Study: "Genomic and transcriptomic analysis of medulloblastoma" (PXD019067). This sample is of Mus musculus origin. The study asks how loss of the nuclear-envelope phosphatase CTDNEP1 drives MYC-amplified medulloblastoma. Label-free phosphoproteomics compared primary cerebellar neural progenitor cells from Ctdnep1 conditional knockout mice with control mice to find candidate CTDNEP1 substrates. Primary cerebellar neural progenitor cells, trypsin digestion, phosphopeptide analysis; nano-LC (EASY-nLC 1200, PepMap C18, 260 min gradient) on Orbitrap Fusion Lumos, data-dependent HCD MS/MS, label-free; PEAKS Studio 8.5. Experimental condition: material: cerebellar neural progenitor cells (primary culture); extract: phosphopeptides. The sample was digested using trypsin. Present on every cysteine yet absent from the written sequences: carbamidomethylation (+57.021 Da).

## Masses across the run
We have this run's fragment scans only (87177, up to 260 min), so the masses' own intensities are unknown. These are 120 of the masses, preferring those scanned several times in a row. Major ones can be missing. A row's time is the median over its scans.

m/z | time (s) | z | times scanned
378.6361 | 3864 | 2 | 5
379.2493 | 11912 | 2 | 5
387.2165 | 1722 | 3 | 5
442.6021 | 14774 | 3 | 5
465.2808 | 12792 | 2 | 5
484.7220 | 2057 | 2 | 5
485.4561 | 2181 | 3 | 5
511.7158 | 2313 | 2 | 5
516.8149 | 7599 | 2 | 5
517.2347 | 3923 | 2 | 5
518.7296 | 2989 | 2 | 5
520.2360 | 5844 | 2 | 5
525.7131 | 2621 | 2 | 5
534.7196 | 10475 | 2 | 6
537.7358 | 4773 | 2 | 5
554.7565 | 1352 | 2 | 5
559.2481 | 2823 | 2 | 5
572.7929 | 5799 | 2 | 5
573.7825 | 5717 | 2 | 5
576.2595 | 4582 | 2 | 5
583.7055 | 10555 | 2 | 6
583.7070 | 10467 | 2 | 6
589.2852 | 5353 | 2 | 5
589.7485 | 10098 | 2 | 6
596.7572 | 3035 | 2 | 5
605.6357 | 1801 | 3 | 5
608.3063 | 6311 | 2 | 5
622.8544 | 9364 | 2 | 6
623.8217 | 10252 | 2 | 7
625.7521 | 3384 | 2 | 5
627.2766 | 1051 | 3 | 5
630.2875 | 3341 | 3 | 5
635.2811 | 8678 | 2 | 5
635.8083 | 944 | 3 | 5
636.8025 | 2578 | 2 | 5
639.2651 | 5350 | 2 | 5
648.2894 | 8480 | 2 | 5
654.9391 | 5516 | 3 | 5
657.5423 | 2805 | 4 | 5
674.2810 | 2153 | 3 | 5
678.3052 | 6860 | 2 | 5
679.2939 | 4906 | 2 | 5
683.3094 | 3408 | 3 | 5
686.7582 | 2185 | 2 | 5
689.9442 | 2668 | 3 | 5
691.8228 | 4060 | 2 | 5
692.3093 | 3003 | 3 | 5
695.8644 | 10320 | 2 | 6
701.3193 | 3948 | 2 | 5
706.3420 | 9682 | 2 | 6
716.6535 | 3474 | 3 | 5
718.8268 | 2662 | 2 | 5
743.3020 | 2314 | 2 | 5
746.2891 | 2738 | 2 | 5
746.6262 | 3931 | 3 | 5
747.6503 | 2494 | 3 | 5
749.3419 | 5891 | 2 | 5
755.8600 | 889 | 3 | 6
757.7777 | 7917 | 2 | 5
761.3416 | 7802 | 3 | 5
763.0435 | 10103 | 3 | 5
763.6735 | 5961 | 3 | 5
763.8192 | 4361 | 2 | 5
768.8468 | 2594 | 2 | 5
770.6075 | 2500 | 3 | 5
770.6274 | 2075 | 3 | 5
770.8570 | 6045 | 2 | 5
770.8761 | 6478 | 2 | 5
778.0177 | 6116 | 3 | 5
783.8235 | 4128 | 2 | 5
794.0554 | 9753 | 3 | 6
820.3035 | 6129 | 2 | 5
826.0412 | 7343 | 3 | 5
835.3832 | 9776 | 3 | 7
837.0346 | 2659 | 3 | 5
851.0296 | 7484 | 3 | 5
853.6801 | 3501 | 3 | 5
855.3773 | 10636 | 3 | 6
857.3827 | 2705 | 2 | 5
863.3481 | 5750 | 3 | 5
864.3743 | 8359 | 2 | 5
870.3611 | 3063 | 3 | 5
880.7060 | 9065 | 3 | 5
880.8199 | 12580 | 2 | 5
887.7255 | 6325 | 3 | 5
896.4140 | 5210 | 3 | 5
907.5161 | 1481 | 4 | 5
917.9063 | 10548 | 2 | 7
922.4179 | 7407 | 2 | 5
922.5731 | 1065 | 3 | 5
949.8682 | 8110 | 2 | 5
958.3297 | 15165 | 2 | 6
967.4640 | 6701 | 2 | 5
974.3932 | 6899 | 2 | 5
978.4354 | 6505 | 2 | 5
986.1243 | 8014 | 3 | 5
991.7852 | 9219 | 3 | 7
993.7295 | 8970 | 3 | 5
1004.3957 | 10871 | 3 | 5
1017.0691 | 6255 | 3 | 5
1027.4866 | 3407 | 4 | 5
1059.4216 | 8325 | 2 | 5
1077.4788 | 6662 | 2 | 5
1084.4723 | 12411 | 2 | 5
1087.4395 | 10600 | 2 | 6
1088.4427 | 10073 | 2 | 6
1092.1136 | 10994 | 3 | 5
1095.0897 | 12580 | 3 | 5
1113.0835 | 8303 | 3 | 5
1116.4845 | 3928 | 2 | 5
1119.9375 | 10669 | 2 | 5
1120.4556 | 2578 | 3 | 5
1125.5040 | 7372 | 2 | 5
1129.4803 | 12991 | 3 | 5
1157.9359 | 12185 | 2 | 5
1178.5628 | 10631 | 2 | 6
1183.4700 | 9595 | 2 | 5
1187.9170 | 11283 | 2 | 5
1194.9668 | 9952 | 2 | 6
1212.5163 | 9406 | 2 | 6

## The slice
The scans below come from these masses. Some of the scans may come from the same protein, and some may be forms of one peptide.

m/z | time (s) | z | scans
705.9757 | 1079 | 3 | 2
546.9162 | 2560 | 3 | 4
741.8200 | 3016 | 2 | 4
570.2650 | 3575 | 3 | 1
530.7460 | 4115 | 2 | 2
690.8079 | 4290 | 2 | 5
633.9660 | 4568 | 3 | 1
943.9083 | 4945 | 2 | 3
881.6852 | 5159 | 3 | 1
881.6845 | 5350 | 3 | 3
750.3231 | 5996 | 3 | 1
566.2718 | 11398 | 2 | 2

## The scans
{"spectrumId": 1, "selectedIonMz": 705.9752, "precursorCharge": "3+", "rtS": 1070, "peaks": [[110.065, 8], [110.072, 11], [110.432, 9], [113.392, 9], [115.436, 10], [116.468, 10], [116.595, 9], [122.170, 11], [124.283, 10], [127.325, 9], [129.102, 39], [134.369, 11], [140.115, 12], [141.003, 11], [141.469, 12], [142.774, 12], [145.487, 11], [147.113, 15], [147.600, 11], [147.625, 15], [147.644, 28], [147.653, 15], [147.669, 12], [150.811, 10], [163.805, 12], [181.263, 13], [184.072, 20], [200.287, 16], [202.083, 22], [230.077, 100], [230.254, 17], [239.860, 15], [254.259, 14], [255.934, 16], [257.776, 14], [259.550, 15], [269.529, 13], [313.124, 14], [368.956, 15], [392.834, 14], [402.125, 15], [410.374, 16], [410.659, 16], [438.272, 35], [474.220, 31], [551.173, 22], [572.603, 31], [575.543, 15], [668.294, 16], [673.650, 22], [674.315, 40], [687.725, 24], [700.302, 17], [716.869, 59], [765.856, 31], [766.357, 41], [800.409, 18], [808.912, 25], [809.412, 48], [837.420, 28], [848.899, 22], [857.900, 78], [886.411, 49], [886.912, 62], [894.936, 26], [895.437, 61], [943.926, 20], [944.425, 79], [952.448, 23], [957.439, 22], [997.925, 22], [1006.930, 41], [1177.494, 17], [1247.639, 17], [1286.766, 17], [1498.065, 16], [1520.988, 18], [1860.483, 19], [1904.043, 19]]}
Proposed peptide: NDDGPSGQTSESLKKS[Phospho]EEK
ID confidence: 0.95
Source protein: SAFB-like transcription modulator (Sltm, Q8CH25)
Identified fragments:
- 129.10: y_1-18
- 147.11: y_1
- 202.08: a_2
- 230.08: b_2
- 402.13: b_4
- 474.22: y_4-98
- 716.87: y_13-98(2+)
- 765.86: y_13(2+)
- 766.36: y_13(2+) 13C
- 808.91: y_15-98(2+)
- 809.41: y_15-98(2+) 13C
- 837.42: y_16-98(2+)
- 848.90: y_15-18(2+)
- 857.90: y_15(2+)
- 886.41: y_16(2+)
- 886.91: y_16(2+) 13C
- 894.94: y_17-98(2+)
- 943.93: y_17(2+)
- 952.45: y_18-98(2+)
- 1247.64: y_11-98

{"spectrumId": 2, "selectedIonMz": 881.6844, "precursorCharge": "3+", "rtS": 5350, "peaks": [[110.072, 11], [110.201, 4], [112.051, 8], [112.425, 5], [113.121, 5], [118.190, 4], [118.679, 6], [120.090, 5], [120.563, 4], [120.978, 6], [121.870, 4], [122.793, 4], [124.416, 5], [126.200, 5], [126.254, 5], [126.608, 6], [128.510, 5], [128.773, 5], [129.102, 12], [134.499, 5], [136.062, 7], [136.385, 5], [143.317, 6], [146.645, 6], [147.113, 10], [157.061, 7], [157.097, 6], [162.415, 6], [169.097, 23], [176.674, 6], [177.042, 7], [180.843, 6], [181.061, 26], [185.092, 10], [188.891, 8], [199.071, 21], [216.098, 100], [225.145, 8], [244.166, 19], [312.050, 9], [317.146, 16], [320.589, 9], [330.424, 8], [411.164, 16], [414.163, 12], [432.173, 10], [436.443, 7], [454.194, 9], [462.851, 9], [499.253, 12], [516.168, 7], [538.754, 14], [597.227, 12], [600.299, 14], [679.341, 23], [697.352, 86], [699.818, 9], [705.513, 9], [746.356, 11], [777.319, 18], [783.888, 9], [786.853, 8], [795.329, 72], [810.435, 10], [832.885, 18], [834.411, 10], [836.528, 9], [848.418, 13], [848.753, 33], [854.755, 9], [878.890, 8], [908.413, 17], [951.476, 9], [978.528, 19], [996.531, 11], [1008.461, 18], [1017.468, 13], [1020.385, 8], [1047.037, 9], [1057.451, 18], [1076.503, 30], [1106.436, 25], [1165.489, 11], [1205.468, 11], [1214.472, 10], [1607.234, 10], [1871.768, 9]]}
Proposed peptide: SQTDPCS[Phospho]PTHDSSSPALPTGES[Phospho]PK
ID confidence: 0.65
Competing matches: SQTDPCSPTHDSSS[Phospho]PALPTGES[Phospho]PK (0.15); SQTDPCSPT[Phospho]HDSSSPALPTGES[Phospho]PK (0.10); SQTDPCSPTHDS[Phospho]SSPALPTGES[Phospho]PK (0.05)
The peaks do not settle the modification site.
Source protein: Zinc finger protein 358 (Zfp358, E9Q8M1)
Identified fragments under the best match:
- 110.07: imm H
- 129.10: y_1-18
- 147.11: y_1
- 157.10: y_3-98(2+)
- 169.10: int PA
- 185.09: int SP
- 199.07: b_2-17
- 216.10: b_2
- 244.17: y_2
- 317.15: b_3
- 411.16: y_3
- 414.16: b_4-18
- 432.17: b_4
- 499.25: y_5-98
- 538.75: y_10(2+)
- 597.23: y_5
- 600.30: y_6-98
- 697.35: y_7-98
- 746.36: y_15-98(2+)
- 777.32: y_7-18
- 795.33: y_7
- 810.44: y_8-98
- 908.41: y_8
- 978.53: y_10-98
- 1057.45: y_20-98(2+)
- 1076.50: y_10
- 1106.44: y_20(2+)
- 1165.49: y_22-98(2+)
- 1205.47: y_22-18(2+)
- 1214.47: y_22(2+)

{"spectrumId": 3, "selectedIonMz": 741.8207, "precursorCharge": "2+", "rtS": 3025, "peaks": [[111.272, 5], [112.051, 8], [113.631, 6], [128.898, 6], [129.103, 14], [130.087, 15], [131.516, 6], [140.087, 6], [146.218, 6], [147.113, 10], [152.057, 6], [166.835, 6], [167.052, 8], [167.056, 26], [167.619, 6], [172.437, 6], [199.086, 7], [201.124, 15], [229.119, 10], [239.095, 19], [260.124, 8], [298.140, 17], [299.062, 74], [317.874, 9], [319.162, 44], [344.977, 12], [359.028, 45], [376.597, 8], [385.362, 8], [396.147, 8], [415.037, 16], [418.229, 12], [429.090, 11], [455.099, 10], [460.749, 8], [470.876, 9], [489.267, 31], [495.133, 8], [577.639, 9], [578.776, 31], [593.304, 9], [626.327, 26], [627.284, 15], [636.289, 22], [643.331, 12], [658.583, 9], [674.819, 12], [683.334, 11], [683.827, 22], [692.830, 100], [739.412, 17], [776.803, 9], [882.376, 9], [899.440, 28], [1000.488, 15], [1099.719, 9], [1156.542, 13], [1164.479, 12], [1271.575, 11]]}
Proposed peptide: LDS[Phospho]STCLHAVGDK
ID confidence: 0.70
Competing matches: LDSS[Phospho]TCLHAVGDK (0.25)
The peaks do not settle the modification site.
Source protein: Glutamine--fructose-6-phosphate aminotransferase [isomerizing] 2 (Gfpt2, Q9Z2Z9)
Identified fragments under the best match:
- 129.10: y_1-18
- 130.09: y_1-17
- 147.11: y_1
- 201.12: a_2
- 229.12: b_2
- 298.14: b_3-98
- 319.16: y_3
- 418.23: y_4
- 489.27: y_5
- 578.78: y_11-98(2+)
- 626.33: y_6
- 636.29: y_12-98(2+)
- 692.83: precursor-98(2+)
- 739.41: y_7
- 899.44: y_8
- 1000.49: y_9
- 1156.54: y_11-98
- 1164.48: b_10
- 1271.58: y_12-98

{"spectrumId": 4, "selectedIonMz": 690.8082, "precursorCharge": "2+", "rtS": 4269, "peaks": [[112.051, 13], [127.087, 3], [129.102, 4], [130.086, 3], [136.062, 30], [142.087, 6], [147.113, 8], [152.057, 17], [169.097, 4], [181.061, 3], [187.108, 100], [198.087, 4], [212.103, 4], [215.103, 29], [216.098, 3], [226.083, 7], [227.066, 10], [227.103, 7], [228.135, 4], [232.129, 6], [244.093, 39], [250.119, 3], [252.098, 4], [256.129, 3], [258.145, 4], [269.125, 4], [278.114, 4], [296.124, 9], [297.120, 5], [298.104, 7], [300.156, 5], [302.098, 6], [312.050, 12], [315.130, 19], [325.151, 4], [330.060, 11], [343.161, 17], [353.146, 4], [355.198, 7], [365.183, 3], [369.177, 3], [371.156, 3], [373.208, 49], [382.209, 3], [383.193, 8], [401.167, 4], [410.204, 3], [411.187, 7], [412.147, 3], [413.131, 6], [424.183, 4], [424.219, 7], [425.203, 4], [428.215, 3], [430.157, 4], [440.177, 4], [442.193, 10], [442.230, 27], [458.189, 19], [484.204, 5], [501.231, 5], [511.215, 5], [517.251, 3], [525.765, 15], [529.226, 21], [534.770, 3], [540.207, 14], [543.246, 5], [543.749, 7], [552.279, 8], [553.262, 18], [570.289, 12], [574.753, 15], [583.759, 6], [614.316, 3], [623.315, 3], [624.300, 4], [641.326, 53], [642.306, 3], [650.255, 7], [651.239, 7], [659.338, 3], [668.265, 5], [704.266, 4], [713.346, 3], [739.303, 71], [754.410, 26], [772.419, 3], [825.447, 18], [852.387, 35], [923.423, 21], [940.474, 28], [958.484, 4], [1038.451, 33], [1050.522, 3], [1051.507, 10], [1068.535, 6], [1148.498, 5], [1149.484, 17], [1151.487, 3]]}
Proposed peptide: DVQDAIAQS[Phospho]PEK
ID confidence: 0.99
Source protein: SAFB-like transcription modulator (Sltm, Q8CH25)
Identified fragments:
- 129.10: y_1-18
- 130.09: y_1-17
- 147.11: y_1
- 187.11: a_2
- 215.10: b_2
- 216.10: int QD-28
- 227.10: int PE
- 228.14: int VQ
- 244.09: int QD
- 258.15: y_2-18
- 300.16: int DAI
- 315.13: int QDA
- 325.15: b_3-18
- 343.16: b_3
- 355.20: y_3-18
- 373.21: y_3
- 428.22: int QDAI
- 440.18: b_4-18
- 442.23: y_4-98
- 458.19: b_4
- 501.23: a_5
- 511.22: b_5-18
- 529.23: b_5
- 534.77: y_10-98(2+)
- 540.21: y_4
- 570.29: y_5-98
- 574.75: y_10-18(2+)
- 583.76: y_10(2+)
- 614.32: a_6
- 624.30: b_6-18
- 641.33: y_6-98
- 642.31: b_6
- 650.26: y_5-18
- 651.24: y_5-17
- 668.27: y_5
- 713.35: b_7
- 739.30: y_6
- 754.41: y_7-98
- 825.45: y_8-98
- 852.39: y_7
- 923.42: y_8
- 940.47: y_9-98
- 1038.45: y_9
- 1068.54: y_10-98
- 1148.50: y_10-18
- 1149.48: y_10-17

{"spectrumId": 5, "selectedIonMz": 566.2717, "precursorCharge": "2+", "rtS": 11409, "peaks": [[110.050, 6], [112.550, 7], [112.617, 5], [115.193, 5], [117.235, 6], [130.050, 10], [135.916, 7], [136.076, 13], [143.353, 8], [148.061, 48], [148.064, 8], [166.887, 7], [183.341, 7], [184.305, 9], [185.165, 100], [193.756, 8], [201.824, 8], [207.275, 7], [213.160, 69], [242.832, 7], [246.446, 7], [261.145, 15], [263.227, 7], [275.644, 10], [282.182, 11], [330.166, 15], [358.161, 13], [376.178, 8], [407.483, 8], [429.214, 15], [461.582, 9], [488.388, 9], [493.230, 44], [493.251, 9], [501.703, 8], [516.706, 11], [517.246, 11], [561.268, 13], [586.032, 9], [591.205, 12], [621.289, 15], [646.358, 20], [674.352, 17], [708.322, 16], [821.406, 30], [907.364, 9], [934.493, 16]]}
Proposed peptide: VLLSQYS[Phospho]LE
ID confidence: 0.80
Competing matches: VLLS[Phospho]QYSLE (0.15)
The peaks do not settle the modification site.
Source protein: LHFPL tetraspan subfamily member 3 protein (Lhfpl3, Q9CTN8)
Identified fragments under the best match:
- 130.05: y_1-18
- 136.08: imm Y
- 148.06: y_1
- 185.17: a_2
- 213.16: b_2
- 261.15: y_2
- 330.17: y_3-98
- 493.23: y_4-98
- 591.21: y_4
- 621.29: y_5-98
- 708.32: y_6-98
- 821.41: y_7-98
- 934.49: y_8-98

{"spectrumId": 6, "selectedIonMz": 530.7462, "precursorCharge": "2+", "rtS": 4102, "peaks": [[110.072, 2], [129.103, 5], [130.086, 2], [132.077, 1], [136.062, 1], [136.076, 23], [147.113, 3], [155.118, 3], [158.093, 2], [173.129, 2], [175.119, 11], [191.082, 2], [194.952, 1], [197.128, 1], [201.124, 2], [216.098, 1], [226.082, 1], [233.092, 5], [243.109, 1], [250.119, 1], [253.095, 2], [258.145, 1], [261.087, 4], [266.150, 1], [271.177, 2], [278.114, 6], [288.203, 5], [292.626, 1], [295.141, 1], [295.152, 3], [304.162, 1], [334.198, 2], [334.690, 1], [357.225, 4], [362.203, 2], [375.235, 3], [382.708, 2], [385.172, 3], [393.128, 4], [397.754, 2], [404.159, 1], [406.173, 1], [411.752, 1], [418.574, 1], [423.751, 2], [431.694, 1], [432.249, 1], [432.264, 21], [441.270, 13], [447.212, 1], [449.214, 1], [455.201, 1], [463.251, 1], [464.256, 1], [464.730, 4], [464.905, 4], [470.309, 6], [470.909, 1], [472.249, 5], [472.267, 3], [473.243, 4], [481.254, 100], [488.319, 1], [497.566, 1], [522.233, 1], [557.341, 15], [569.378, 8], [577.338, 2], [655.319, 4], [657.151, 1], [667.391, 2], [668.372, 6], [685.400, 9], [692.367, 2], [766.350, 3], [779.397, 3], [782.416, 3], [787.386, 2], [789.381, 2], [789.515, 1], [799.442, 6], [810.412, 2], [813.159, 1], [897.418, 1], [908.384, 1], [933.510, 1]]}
Proposed peptide: YNQSIS[Phospho]LR
ID confidence: 0.75
Competing matches: YNQS[Phospho]ISLR (0.20)
The peaks do not settle the modification site.
Source protein: Solute carrier family 53 member 1 (Xpr1, Q9Z0U0)
Identified fragments under the best match:
- 136.08: imm Y
- 158.09: y_1-17
- 175.12: y_1
- 250.12: a_2
- 261.09: b_2-17
- 271.18: y_2-17
- 278.11: b_2
- 288.20: y_2
- 357.23: y_3-98
- 406.17: b_3
- 449.21: y_7(2+)
- 455.20: y_3
- 470.31: y_4-98
- 522.23: precursor-17(2+)
- 557.34: y_5-98
- 655.32: y_5
- 685.40: y_6-98
- 766.35: y_6-17
- 799.44: y_7-98
- 897.42: y_7

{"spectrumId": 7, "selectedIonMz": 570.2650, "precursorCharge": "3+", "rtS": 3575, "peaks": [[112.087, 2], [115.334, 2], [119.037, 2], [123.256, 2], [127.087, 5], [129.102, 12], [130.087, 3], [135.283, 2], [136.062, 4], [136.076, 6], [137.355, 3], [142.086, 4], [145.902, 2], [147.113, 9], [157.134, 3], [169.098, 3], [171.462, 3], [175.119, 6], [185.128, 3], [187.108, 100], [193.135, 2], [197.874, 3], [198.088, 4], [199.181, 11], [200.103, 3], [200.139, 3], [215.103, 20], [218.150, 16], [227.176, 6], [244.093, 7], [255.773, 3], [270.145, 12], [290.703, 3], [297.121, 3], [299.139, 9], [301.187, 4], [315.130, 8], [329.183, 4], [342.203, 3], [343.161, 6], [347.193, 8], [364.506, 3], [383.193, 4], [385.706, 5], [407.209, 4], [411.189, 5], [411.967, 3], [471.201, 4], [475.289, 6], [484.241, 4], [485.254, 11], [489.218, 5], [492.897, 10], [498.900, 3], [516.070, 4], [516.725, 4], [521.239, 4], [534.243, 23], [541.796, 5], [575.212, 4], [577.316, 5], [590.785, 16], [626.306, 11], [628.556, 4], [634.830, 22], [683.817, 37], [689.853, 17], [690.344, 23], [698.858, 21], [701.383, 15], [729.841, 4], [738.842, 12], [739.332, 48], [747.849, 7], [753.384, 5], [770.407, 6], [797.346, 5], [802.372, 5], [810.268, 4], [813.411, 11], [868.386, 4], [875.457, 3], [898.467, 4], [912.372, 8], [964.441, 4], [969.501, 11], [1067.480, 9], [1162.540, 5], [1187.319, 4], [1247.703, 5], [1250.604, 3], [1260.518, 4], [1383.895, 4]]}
Relative to scan 4, this peptide measures about 328.17 Da heavier. The peaks in common include that scan's b_2, b_3 and y_1. Shifted by that mass, divided by the ion's charge: scan 4's y_3 to 701.38 (y_6 here), y_4 to 868.39 (y_7 here), y_6 to 1067.48 (y_9 here), y_10(2+) to 747.85 (y_13(2+) here).
Proposed peptide: DVQDAIAQS[Phospho]PEKEAK
ID confidence: 0.99
Source protein: SAFB-like transcription modulator (Sltm, Q8CH25)
Identified fragments:
- 129.10: y_1-18
- 130.09: y_1-17
- 147.11: y_1
- 157.13: int AI-28
- 185.13: int AI
- 187.11: a_2
- 200.10: int AQ
- 200.14: y_2-18
- 215.10: b_2
- 218.15: y_2
- 244.09: int QD
- 315.13: int QDA
- 329.18: y_3-18
- 343.16: b_3
- 347.19: y_3
- 385.71: y_7-98(2+)
- 475.29: y_4
- 484.24: int PEKE
- 485.25: y_9-98(2+)
- 498.90: y_13(3+)
- 534.24: y_9(2+)
- 541.80: y_10-98(2+)
- 577.32: y_11-98(2+)
- 590.79: y_10(2+)
- 626.31: y_11(2+)
- 634.83: y_12-98(2+)
- 683.82: y_12(2+)
- 698.86: y_13-98(2+)
- 701.38: y_6
- 738.84: y_13-18(2+)
- 739.33: y_13-17(2+)
- 747.85: y_13(2+)
- 770.41: y_7-98
- 868.39: y_7
- 898.47: y_8-98
- 969.50: y_9-98
- 1067.48: y_9

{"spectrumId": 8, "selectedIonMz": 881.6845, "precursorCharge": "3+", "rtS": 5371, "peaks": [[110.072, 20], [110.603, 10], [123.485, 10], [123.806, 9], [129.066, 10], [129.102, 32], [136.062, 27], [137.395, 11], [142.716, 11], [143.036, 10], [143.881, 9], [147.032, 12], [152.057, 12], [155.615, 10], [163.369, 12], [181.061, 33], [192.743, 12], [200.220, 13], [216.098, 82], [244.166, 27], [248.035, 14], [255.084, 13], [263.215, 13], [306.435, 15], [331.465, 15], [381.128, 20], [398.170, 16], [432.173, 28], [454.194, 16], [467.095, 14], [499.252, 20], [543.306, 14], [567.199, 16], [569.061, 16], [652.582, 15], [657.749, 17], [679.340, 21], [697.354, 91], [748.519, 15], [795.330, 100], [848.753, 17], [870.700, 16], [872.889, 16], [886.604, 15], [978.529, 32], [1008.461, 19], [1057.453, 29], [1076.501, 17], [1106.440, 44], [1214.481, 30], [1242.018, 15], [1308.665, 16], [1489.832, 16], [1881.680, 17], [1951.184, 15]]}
Proposed peptide: SQTDPCSPTHDSSS[Phospho]PALPTGES[Phospho]PK
ID confidence: 0.40
Competing matches: SQTDPCS[Phospho]PTHDSSSPALPTGES[Phospho]PK (0.25); SQTDPCSPTHDS[Phospho]SSPALPTGES[Phospho]PK (0.10); SQTDPCSPTHDSS[Phospho]SPALPTGES[Phospho]PK (0.10)
The peaks do not settle the modification site.
Source protein: Zinc finger protein 358 (Zfp358, E9Q8M1)
Identified fragments under the best match:
- 110.07: imm H
- 129.10: y_1-18
- 216.10: b_2
- 244.17: y_2
- 398.17: y_7(2+)
- 432.17: b_4
- 499.25: y_5-98
- 697.35: y_7-98
- 795.33: y_7
- 978.53: y_10-98
- 1057.45: y_20-98(2+)
- 1076.50: y_10
- 1106.44: y_20(2+)
- 1214.48: y_22(2+)

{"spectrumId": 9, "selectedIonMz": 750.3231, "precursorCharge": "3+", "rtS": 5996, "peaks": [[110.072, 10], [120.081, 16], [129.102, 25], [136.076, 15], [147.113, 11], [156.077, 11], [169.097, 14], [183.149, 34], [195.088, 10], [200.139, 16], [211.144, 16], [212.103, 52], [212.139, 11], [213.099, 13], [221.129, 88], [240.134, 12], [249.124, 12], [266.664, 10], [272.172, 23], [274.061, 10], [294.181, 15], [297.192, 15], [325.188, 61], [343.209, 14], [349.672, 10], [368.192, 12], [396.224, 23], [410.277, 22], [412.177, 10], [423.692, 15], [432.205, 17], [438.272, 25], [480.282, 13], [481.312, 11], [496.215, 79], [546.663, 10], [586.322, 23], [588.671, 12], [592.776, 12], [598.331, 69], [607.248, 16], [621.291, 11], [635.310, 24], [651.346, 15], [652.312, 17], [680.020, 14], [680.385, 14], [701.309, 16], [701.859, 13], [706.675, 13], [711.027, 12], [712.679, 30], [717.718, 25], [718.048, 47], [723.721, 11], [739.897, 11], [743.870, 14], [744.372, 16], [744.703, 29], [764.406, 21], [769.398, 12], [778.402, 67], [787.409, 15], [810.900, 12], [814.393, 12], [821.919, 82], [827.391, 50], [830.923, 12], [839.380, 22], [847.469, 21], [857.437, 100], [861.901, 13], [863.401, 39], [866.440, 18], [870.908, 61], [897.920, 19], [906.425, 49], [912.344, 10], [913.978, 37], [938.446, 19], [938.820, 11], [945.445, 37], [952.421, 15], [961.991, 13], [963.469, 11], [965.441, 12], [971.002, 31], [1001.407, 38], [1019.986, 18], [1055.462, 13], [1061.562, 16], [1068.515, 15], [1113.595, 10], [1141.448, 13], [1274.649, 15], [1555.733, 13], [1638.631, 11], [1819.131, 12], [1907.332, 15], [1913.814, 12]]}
Proposed peptide: KQEADELS[Phospho]GDASVEDDSFVK
ID confidence: 0.75
Competing matches: KQEADELSGDAS[Phospho]VEDDSFVK (0.15)
The peaks do not settle the modification site.
Source protein: SAFB-like transcription modulator (Sltm, Q8CH25)
Identified fragments under the best match:
- 120.08: b_2-18(2+)
- 129.10: y_1-18
- 147.11: y_1
- 240.13: b_2-17
- 368.19: b_3-18
- 480.28: y_4
- 701.31: b_6
- 814.39: b_7
- 839.38: y_7
- 938.45: y_8
- 1055.46: b_10-98

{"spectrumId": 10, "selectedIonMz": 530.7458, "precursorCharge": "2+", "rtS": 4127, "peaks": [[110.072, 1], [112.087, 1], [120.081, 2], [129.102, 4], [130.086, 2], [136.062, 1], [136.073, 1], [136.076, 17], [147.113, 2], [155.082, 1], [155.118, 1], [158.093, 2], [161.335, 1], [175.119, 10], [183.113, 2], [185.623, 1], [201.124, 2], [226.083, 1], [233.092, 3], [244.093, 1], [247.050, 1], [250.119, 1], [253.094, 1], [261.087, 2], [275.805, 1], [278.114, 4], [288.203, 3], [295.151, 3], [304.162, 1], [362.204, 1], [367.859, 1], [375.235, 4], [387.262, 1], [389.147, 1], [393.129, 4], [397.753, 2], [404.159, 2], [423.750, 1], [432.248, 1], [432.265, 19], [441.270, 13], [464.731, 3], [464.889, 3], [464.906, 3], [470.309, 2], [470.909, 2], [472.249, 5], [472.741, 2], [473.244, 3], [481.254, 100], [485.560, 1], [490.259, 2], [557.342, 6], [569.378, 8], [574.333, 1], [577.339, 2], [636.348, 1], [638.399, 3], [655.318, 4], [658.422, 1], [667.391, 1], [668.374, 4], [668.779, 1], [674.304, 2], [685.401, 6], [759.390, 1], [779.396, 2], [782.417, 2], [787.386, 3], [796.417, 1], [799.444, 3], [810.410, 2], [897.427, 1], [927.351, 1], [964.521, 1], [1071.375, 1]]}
Proposed peptide: YNQS[Phospho]ISLR
ID confidence: 0.95
Source protein: Solute carrier family 53 member 1 (Xpr1, Q9Z0U0)
Identified fragments:
- 112.09: imm R-17
- 136.08: imm Y
- 158.09: y_1-17
- 175.12: y_1
- 250.12: a_2
- 261.09: b_2-17
- 278.11: b_2
- 288.20: y_2
- 375.24: y_3
- 389.15: b_3-17
- 470.31: y_4-18
- 557.34: y_5-98
- 655.32: y_5
- 685.40: y_6-98
- 799.44: y_7-98
- 897.43: y_7

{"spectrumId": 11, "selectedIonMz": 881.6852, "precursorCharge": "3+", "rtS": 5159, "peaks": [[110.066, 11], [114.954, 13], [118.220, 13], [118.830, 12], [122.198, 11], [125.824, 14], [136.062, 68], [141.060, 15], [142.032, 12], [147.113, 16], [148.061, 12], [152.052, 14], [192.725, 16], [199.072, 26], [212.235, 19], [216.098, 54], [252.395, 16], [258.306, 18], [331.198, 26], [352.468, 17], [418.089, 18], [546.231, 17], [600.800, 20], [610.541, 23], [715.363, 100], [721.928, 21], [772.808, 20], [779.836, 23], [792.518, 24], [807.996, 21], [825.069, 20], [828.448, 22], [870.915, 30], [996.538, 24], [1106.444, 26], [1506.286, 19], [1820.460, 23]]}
Proposed peptide: SQTDPCS[Phospho]PTHDSSS[Phospho]PALPTGESPK
ID confidence: 0.35
Competing matches: SQTDPCSPTHDSS[Phospho]S[Phospho]PALPTGESPK (0.10); SQTDPCSPTHDS[Phospho]SS[Phospho]PALPTGESPK (0.10); SQTDPCS[Phospho]PTHDSS[Phospho]SPALPTGESPK (0.10)
The peaks do not settle the modification site.
Source protein: Zinc finger protein 358 (Zfp358, E9Q8M1), if the peptide is right
Identified fragments under the best match:
- 147.11: y_1
- 199.07: b_2-17
- 216.10: b_2
- 331.20: y_3
- 715.36: y_7
- 828.45: y_8
- 996.54: y_10
- 1106.44: y_20(2+)

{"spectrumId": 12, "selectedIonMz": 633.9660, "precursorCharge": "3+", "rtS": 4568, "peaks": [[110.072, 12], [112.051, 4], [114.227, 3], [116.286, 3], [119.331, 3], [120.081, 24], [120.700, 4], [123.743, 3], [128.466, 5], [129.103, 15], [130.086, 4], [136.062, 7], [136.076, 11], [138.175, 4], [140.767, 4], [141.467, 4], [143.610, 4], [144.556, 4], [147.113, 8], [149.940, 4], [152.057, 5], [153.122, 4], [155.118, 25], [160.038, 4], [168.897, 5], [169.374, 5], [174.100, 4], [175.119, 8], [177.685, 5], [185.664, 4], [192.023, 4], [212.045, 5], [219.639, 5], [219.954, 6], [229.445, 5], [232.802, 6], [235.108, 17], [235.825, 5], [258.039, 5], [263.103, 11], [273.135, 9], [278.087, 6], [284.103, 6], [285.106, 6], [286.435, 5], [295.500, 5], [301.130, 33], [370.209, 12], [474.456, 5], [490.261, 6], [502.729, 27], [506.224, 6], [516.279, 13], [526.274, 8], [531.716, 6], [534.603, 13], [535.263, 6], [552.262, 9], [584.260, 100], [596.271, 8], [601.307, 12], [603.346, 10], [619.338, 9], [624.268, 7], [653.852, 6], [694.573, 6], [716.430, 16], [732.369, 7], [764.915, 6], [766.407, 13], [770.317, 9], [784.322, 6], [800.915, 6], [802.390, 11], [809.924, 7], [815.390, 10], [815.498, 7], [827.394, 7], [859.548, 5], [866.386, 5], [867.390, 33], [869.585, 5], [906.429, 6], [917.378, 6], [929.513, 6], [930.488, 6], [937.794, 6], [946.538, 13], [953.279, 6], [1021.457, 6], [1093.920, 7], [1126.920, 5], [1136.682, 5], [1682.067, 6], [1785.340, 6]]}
Proposed peptide: IS[Phospho]SKS[Phospho]PGHMVILNQTK
ID confidence: 0.45
Competing matches: ISS[Phospho]KS[Phospho]PGHMVILNQTK (0.45)
The peaks do not settle the modification site.
Source protein: SAFB-like transcription modulator (Sltm, Q8CH25)
Identified fragments under the best match:
- 110.07: imm H
- 129.10: y_1-18
- 130.09: y_1-17
- 147.11: y_1
- 490.26: y_4
- 596.27: y_15(3+)
- 601.31: precursor-98(3+)
- 603.35: y_5
- 619.34: y_11(2+)
- 653.85: y_12-98(2+)
- 716.43: y_6
- 815.50: y_7
- 929.51: y_8-17
- 946.54: y_8

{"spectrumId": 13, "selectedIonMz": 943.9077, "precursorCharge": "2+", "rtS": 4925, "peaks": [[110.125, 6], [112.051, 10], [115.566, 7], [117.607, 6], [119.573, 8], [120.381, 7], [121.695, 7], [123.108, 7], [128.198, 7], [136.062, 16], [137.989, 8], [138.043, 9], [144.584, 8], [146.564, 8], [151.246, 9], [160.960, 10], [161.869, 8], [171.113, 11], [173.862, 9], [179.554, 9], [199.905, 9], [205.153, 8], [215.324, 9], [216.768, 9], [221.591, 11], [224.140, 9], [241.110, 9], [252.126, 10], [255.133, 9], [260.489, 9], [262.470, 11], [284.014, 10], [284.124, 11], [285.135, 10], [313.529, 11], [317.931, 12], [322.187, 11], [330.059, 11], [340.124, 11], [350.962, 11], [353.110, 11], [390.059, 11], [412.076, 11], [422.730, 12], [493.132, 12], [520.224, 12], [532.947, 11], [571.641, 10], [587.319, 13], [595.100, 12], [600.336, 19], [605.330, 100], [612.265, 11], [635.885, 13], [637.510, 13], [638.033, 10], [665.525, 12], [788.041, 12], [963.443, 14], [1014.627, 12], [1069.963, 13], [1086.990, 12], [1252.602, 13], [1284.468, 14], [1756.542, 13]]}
Proposed peptide: VATLNS[Phospho]EEENDPPTYK
ID confidence: 0.55
Competing matches: VAT[Phospho]LNSEEENDPPTYK (0.05)
The peaks do not settle the modification site.
Source protein: Vigilin (Hdlbp, Q8VDJ3), if the peptide is right
Identified fragments under the best match:
- 171.11: b_2
- 587.32: y_5-18
- 605.33: y_5
- 963.44: y_8

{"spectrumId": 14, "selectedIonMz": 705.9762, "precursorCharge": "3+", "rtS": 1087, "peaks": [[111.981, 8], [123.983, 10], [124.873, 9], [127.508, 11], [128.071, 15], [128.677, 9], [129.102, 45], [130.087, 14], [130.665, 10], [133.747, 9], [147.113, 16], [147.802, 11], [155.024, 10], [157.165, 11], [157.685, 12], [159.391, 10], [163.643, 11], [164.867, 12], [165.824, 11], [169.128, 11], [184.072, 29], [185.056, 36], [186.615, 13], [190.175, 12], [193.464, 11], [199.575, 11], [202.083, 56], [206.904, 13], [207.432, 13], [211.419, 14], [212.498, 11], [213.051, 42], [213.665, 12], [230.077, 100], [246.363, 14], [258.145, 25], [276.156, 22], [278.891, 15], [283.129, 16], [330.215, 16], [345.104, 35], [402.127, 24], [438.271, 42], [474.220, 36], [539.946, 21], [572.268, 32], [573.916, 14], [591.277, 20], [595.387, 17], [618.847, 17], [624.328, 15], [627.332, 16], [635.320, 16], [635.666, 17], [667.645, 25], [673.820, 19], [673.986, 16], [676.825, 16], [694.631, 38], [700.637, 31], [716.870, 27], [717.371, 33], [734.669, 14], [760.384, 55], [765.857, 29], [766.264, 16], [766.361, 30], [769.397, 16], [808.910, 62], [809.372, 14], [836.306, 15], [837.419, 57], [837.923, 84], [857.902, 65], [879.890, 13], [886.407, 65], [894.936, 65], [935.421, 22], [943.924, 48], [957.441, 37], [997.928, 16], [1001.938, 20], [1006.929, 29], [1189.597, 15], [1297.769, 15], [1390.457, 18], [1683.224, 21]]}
The same precursor as scan 1 and at about the same time. Recurring here: that scan's b_2, b_4, y_1, y_13(2+), y_15(2+), y_16(2+) and y_17(2+).
Proposed peptide: NDDGPSGQTSESLKKS[Phospho]EEK
ID confidence: 0.85
Competing matches: NDDGPSGQTSES[Phospho]LKKSEEK (0.05); NDDGPSGQTS[Phospho]ESLKKSEEK (0.05)
The peaks do not settle the modification site.
Source protein: SAFB-like transcription modulator (Sltm, Q8CH25)
Identified fragments under the best match:
- 129.10: y_1-18
- 130.09: y_1-17
- 147.11: y_1
- 202.08: a_2
- 213.05: b_2-17
- 230.08: b_2
- 258.15: y_2-18
- 276.16: y_2
- 345.10: b_3
- 402.13: b_4
- 474.22: y_4-98
- 591.28: y_16(3+)
- 624.33: y_11-98(2+)
- 716.87: y_13-98(2+)
- 717.37: y_13-98(2+) 13C
- 760.38: y_14-98(2+)
- 765.86: y_13(2+)
- 766.36: y_13(2+) 13C
- 808.91: y_15-98(2+)
- 809.37: y_14(2+)
- 837.42: y_16-98(2+)
- 837.92: y_16-98(2+) 13C
- 857.90: y_15(2+)
- 886.41: y_16(2+)
- 894.94: y_17-98(2+)
- 943.92: y_17(2+)

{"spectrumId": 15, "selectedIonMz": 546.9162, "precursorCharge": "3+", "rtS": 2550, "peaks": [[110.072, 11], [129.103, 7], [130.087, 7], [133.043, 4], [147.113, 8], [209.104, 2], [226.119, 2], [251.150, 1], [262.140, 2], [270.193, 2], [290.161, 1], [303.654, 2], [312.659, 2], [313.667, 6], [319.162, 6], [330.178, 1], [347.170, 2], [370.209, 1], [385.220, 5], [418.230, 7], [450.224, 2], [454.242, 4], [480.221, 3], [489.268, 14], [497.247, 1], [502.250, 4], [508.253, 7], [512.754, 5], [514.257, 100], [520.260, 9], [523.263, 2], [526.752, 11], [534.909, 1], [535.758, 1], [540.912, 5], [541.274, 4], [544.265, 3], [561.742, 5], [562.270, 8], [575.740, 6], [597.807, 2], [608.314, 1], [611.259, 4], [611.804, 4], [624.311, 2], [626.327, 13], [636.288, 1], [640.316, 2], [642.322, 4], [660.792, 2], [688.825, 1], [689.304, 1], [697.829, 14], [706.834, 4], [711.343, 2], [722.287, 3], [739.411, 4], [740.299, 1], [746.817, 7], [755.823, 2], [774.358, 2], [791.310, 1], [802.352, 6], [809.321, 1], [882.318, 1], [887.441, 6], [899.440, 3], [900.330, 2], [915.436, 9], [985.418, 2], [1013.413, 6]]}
Proposed peptide: RLDS[Phospho]STCLHAVGDK
ID confidence: 0.95
Source protein: Glutamine--fructose-6-phosphate aminotransferase [isomerizing] 2 (Gfpt2, Q9Z2Z9)
Identified fragments:
- 110.07: imm H
- 129.10: y_1-18
- 130.09: y_1-17
- 133.04: imm C(cam)
- 147.11: y_1
- 209.10: int HA
- 251.15: int LH
- 262.14: y_2
- 270.19: b_2
- 313.67: y_6(2+)
- 319.16: y_3
- 370.21: y_7(2+)
- 385.22: b_3
- 418.23: y_4
- 450.22: y_8(2+)
- 454.24: b_4-98
- 489.27: y_5
- 514.26: precursor-98(3+)
- 526.75: b_9-98(2+)
- 540.91: precursor-18(3+)
- 541.27: b_5-98
- 544.27: y_10(2+)
- 562.27: b_10-98(2+)
- 575.74: b_9(2+)
- 608.31: y_6-18
- 611.26: b_10(2+)
- 611.80: b_11-98(2+)
- 626.33: y_6
- 636.29: y_12-98(2+)
- 640.32: b_12-98(2+)
- 642.32: b_6-98
- 660.79: b_11(2+)
- 689.30: b_12(2+)
- 697.83: b_13-98(2+)
- 722.29: b_6-18
- 739.41: y_7
- 740.30: b_6
- 746.82: b_13(2+)
- 802.35: b_7-98
- 882.32: b_7-18
- 899.44: y_8
- 900.33: b_7
- 915.44: b_8-98
- 985.42: a_8
- 1013.41: b_8

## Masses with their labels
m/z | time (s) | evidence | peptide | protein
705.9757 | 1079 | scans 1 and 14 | NDDGPSGQTSESLKKS[Phospho]EEK | Sltm
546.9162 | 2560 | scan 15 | RLDS[Phospho]STCLHAVGDK | Gfpt2
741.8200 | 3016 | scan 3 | LDS[Phospho]STCLHAVGDK (site uncertain) | Gfpt2
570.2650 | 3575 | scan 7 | DVQDAIAQS[Phospho]PEKEAK | Sltm
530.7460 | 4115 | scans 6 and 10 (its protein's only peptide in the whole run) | YNQS[Phospho]ISLR | Xpr1 (rests on one peptide)
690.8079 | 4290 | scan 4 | DVQDAIAQS[Phospho]PEK | Sltm
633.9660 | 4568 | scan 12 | IS[Phospho]SKS[Phospho]PGHMVILNQTK (site uncertain) | Sltm
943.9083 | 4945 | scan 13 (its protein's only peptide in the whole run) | VATLNS[Phospho]EEENDPPTYK (uncertain) | Hdlbp, if the peptide is right (rests on one peptide)
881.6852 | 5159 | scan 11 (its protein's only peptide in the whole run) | SQTDPCS[Phospho]PTHDSSS[Phospho]PALPTGESPK (only a guess) | Zfp358, if the peptide is right (rests on one peptide)
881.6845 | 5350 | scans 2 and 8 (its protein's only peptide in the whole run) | SQTDPCS[Phospho]PTHDSSSPALPTGES[Phospho]PK (site uncertain) | Zfp358 (rests on one peptide)
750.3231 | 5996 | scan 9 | KQEADELS[Phospho]GDASVEDDSFVK (site uncertain) | Sltm
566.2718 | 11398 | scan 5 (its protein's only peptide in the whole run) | VLLSQYS[Phospho]LE (site uncertain) | Lhfpl3 (rests on one peptide)

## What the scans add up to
- Scans 1, 4, 7, 9, 12 and 14: 5 peptides of SAFB-like transcription modulator (Sltm, Q8CH25). These scans cover residues 86-105, 281-295, 527-545 and 548-563 of its 1031 residues.
- Scans 3 and 15: 2 peptides of Glutamine--fructose-6-phosphate aminotransferase [isomerizing] 2 (Gfpt2, Q9Z2Z9). These scans cover residues 241-254 of its 682 residues.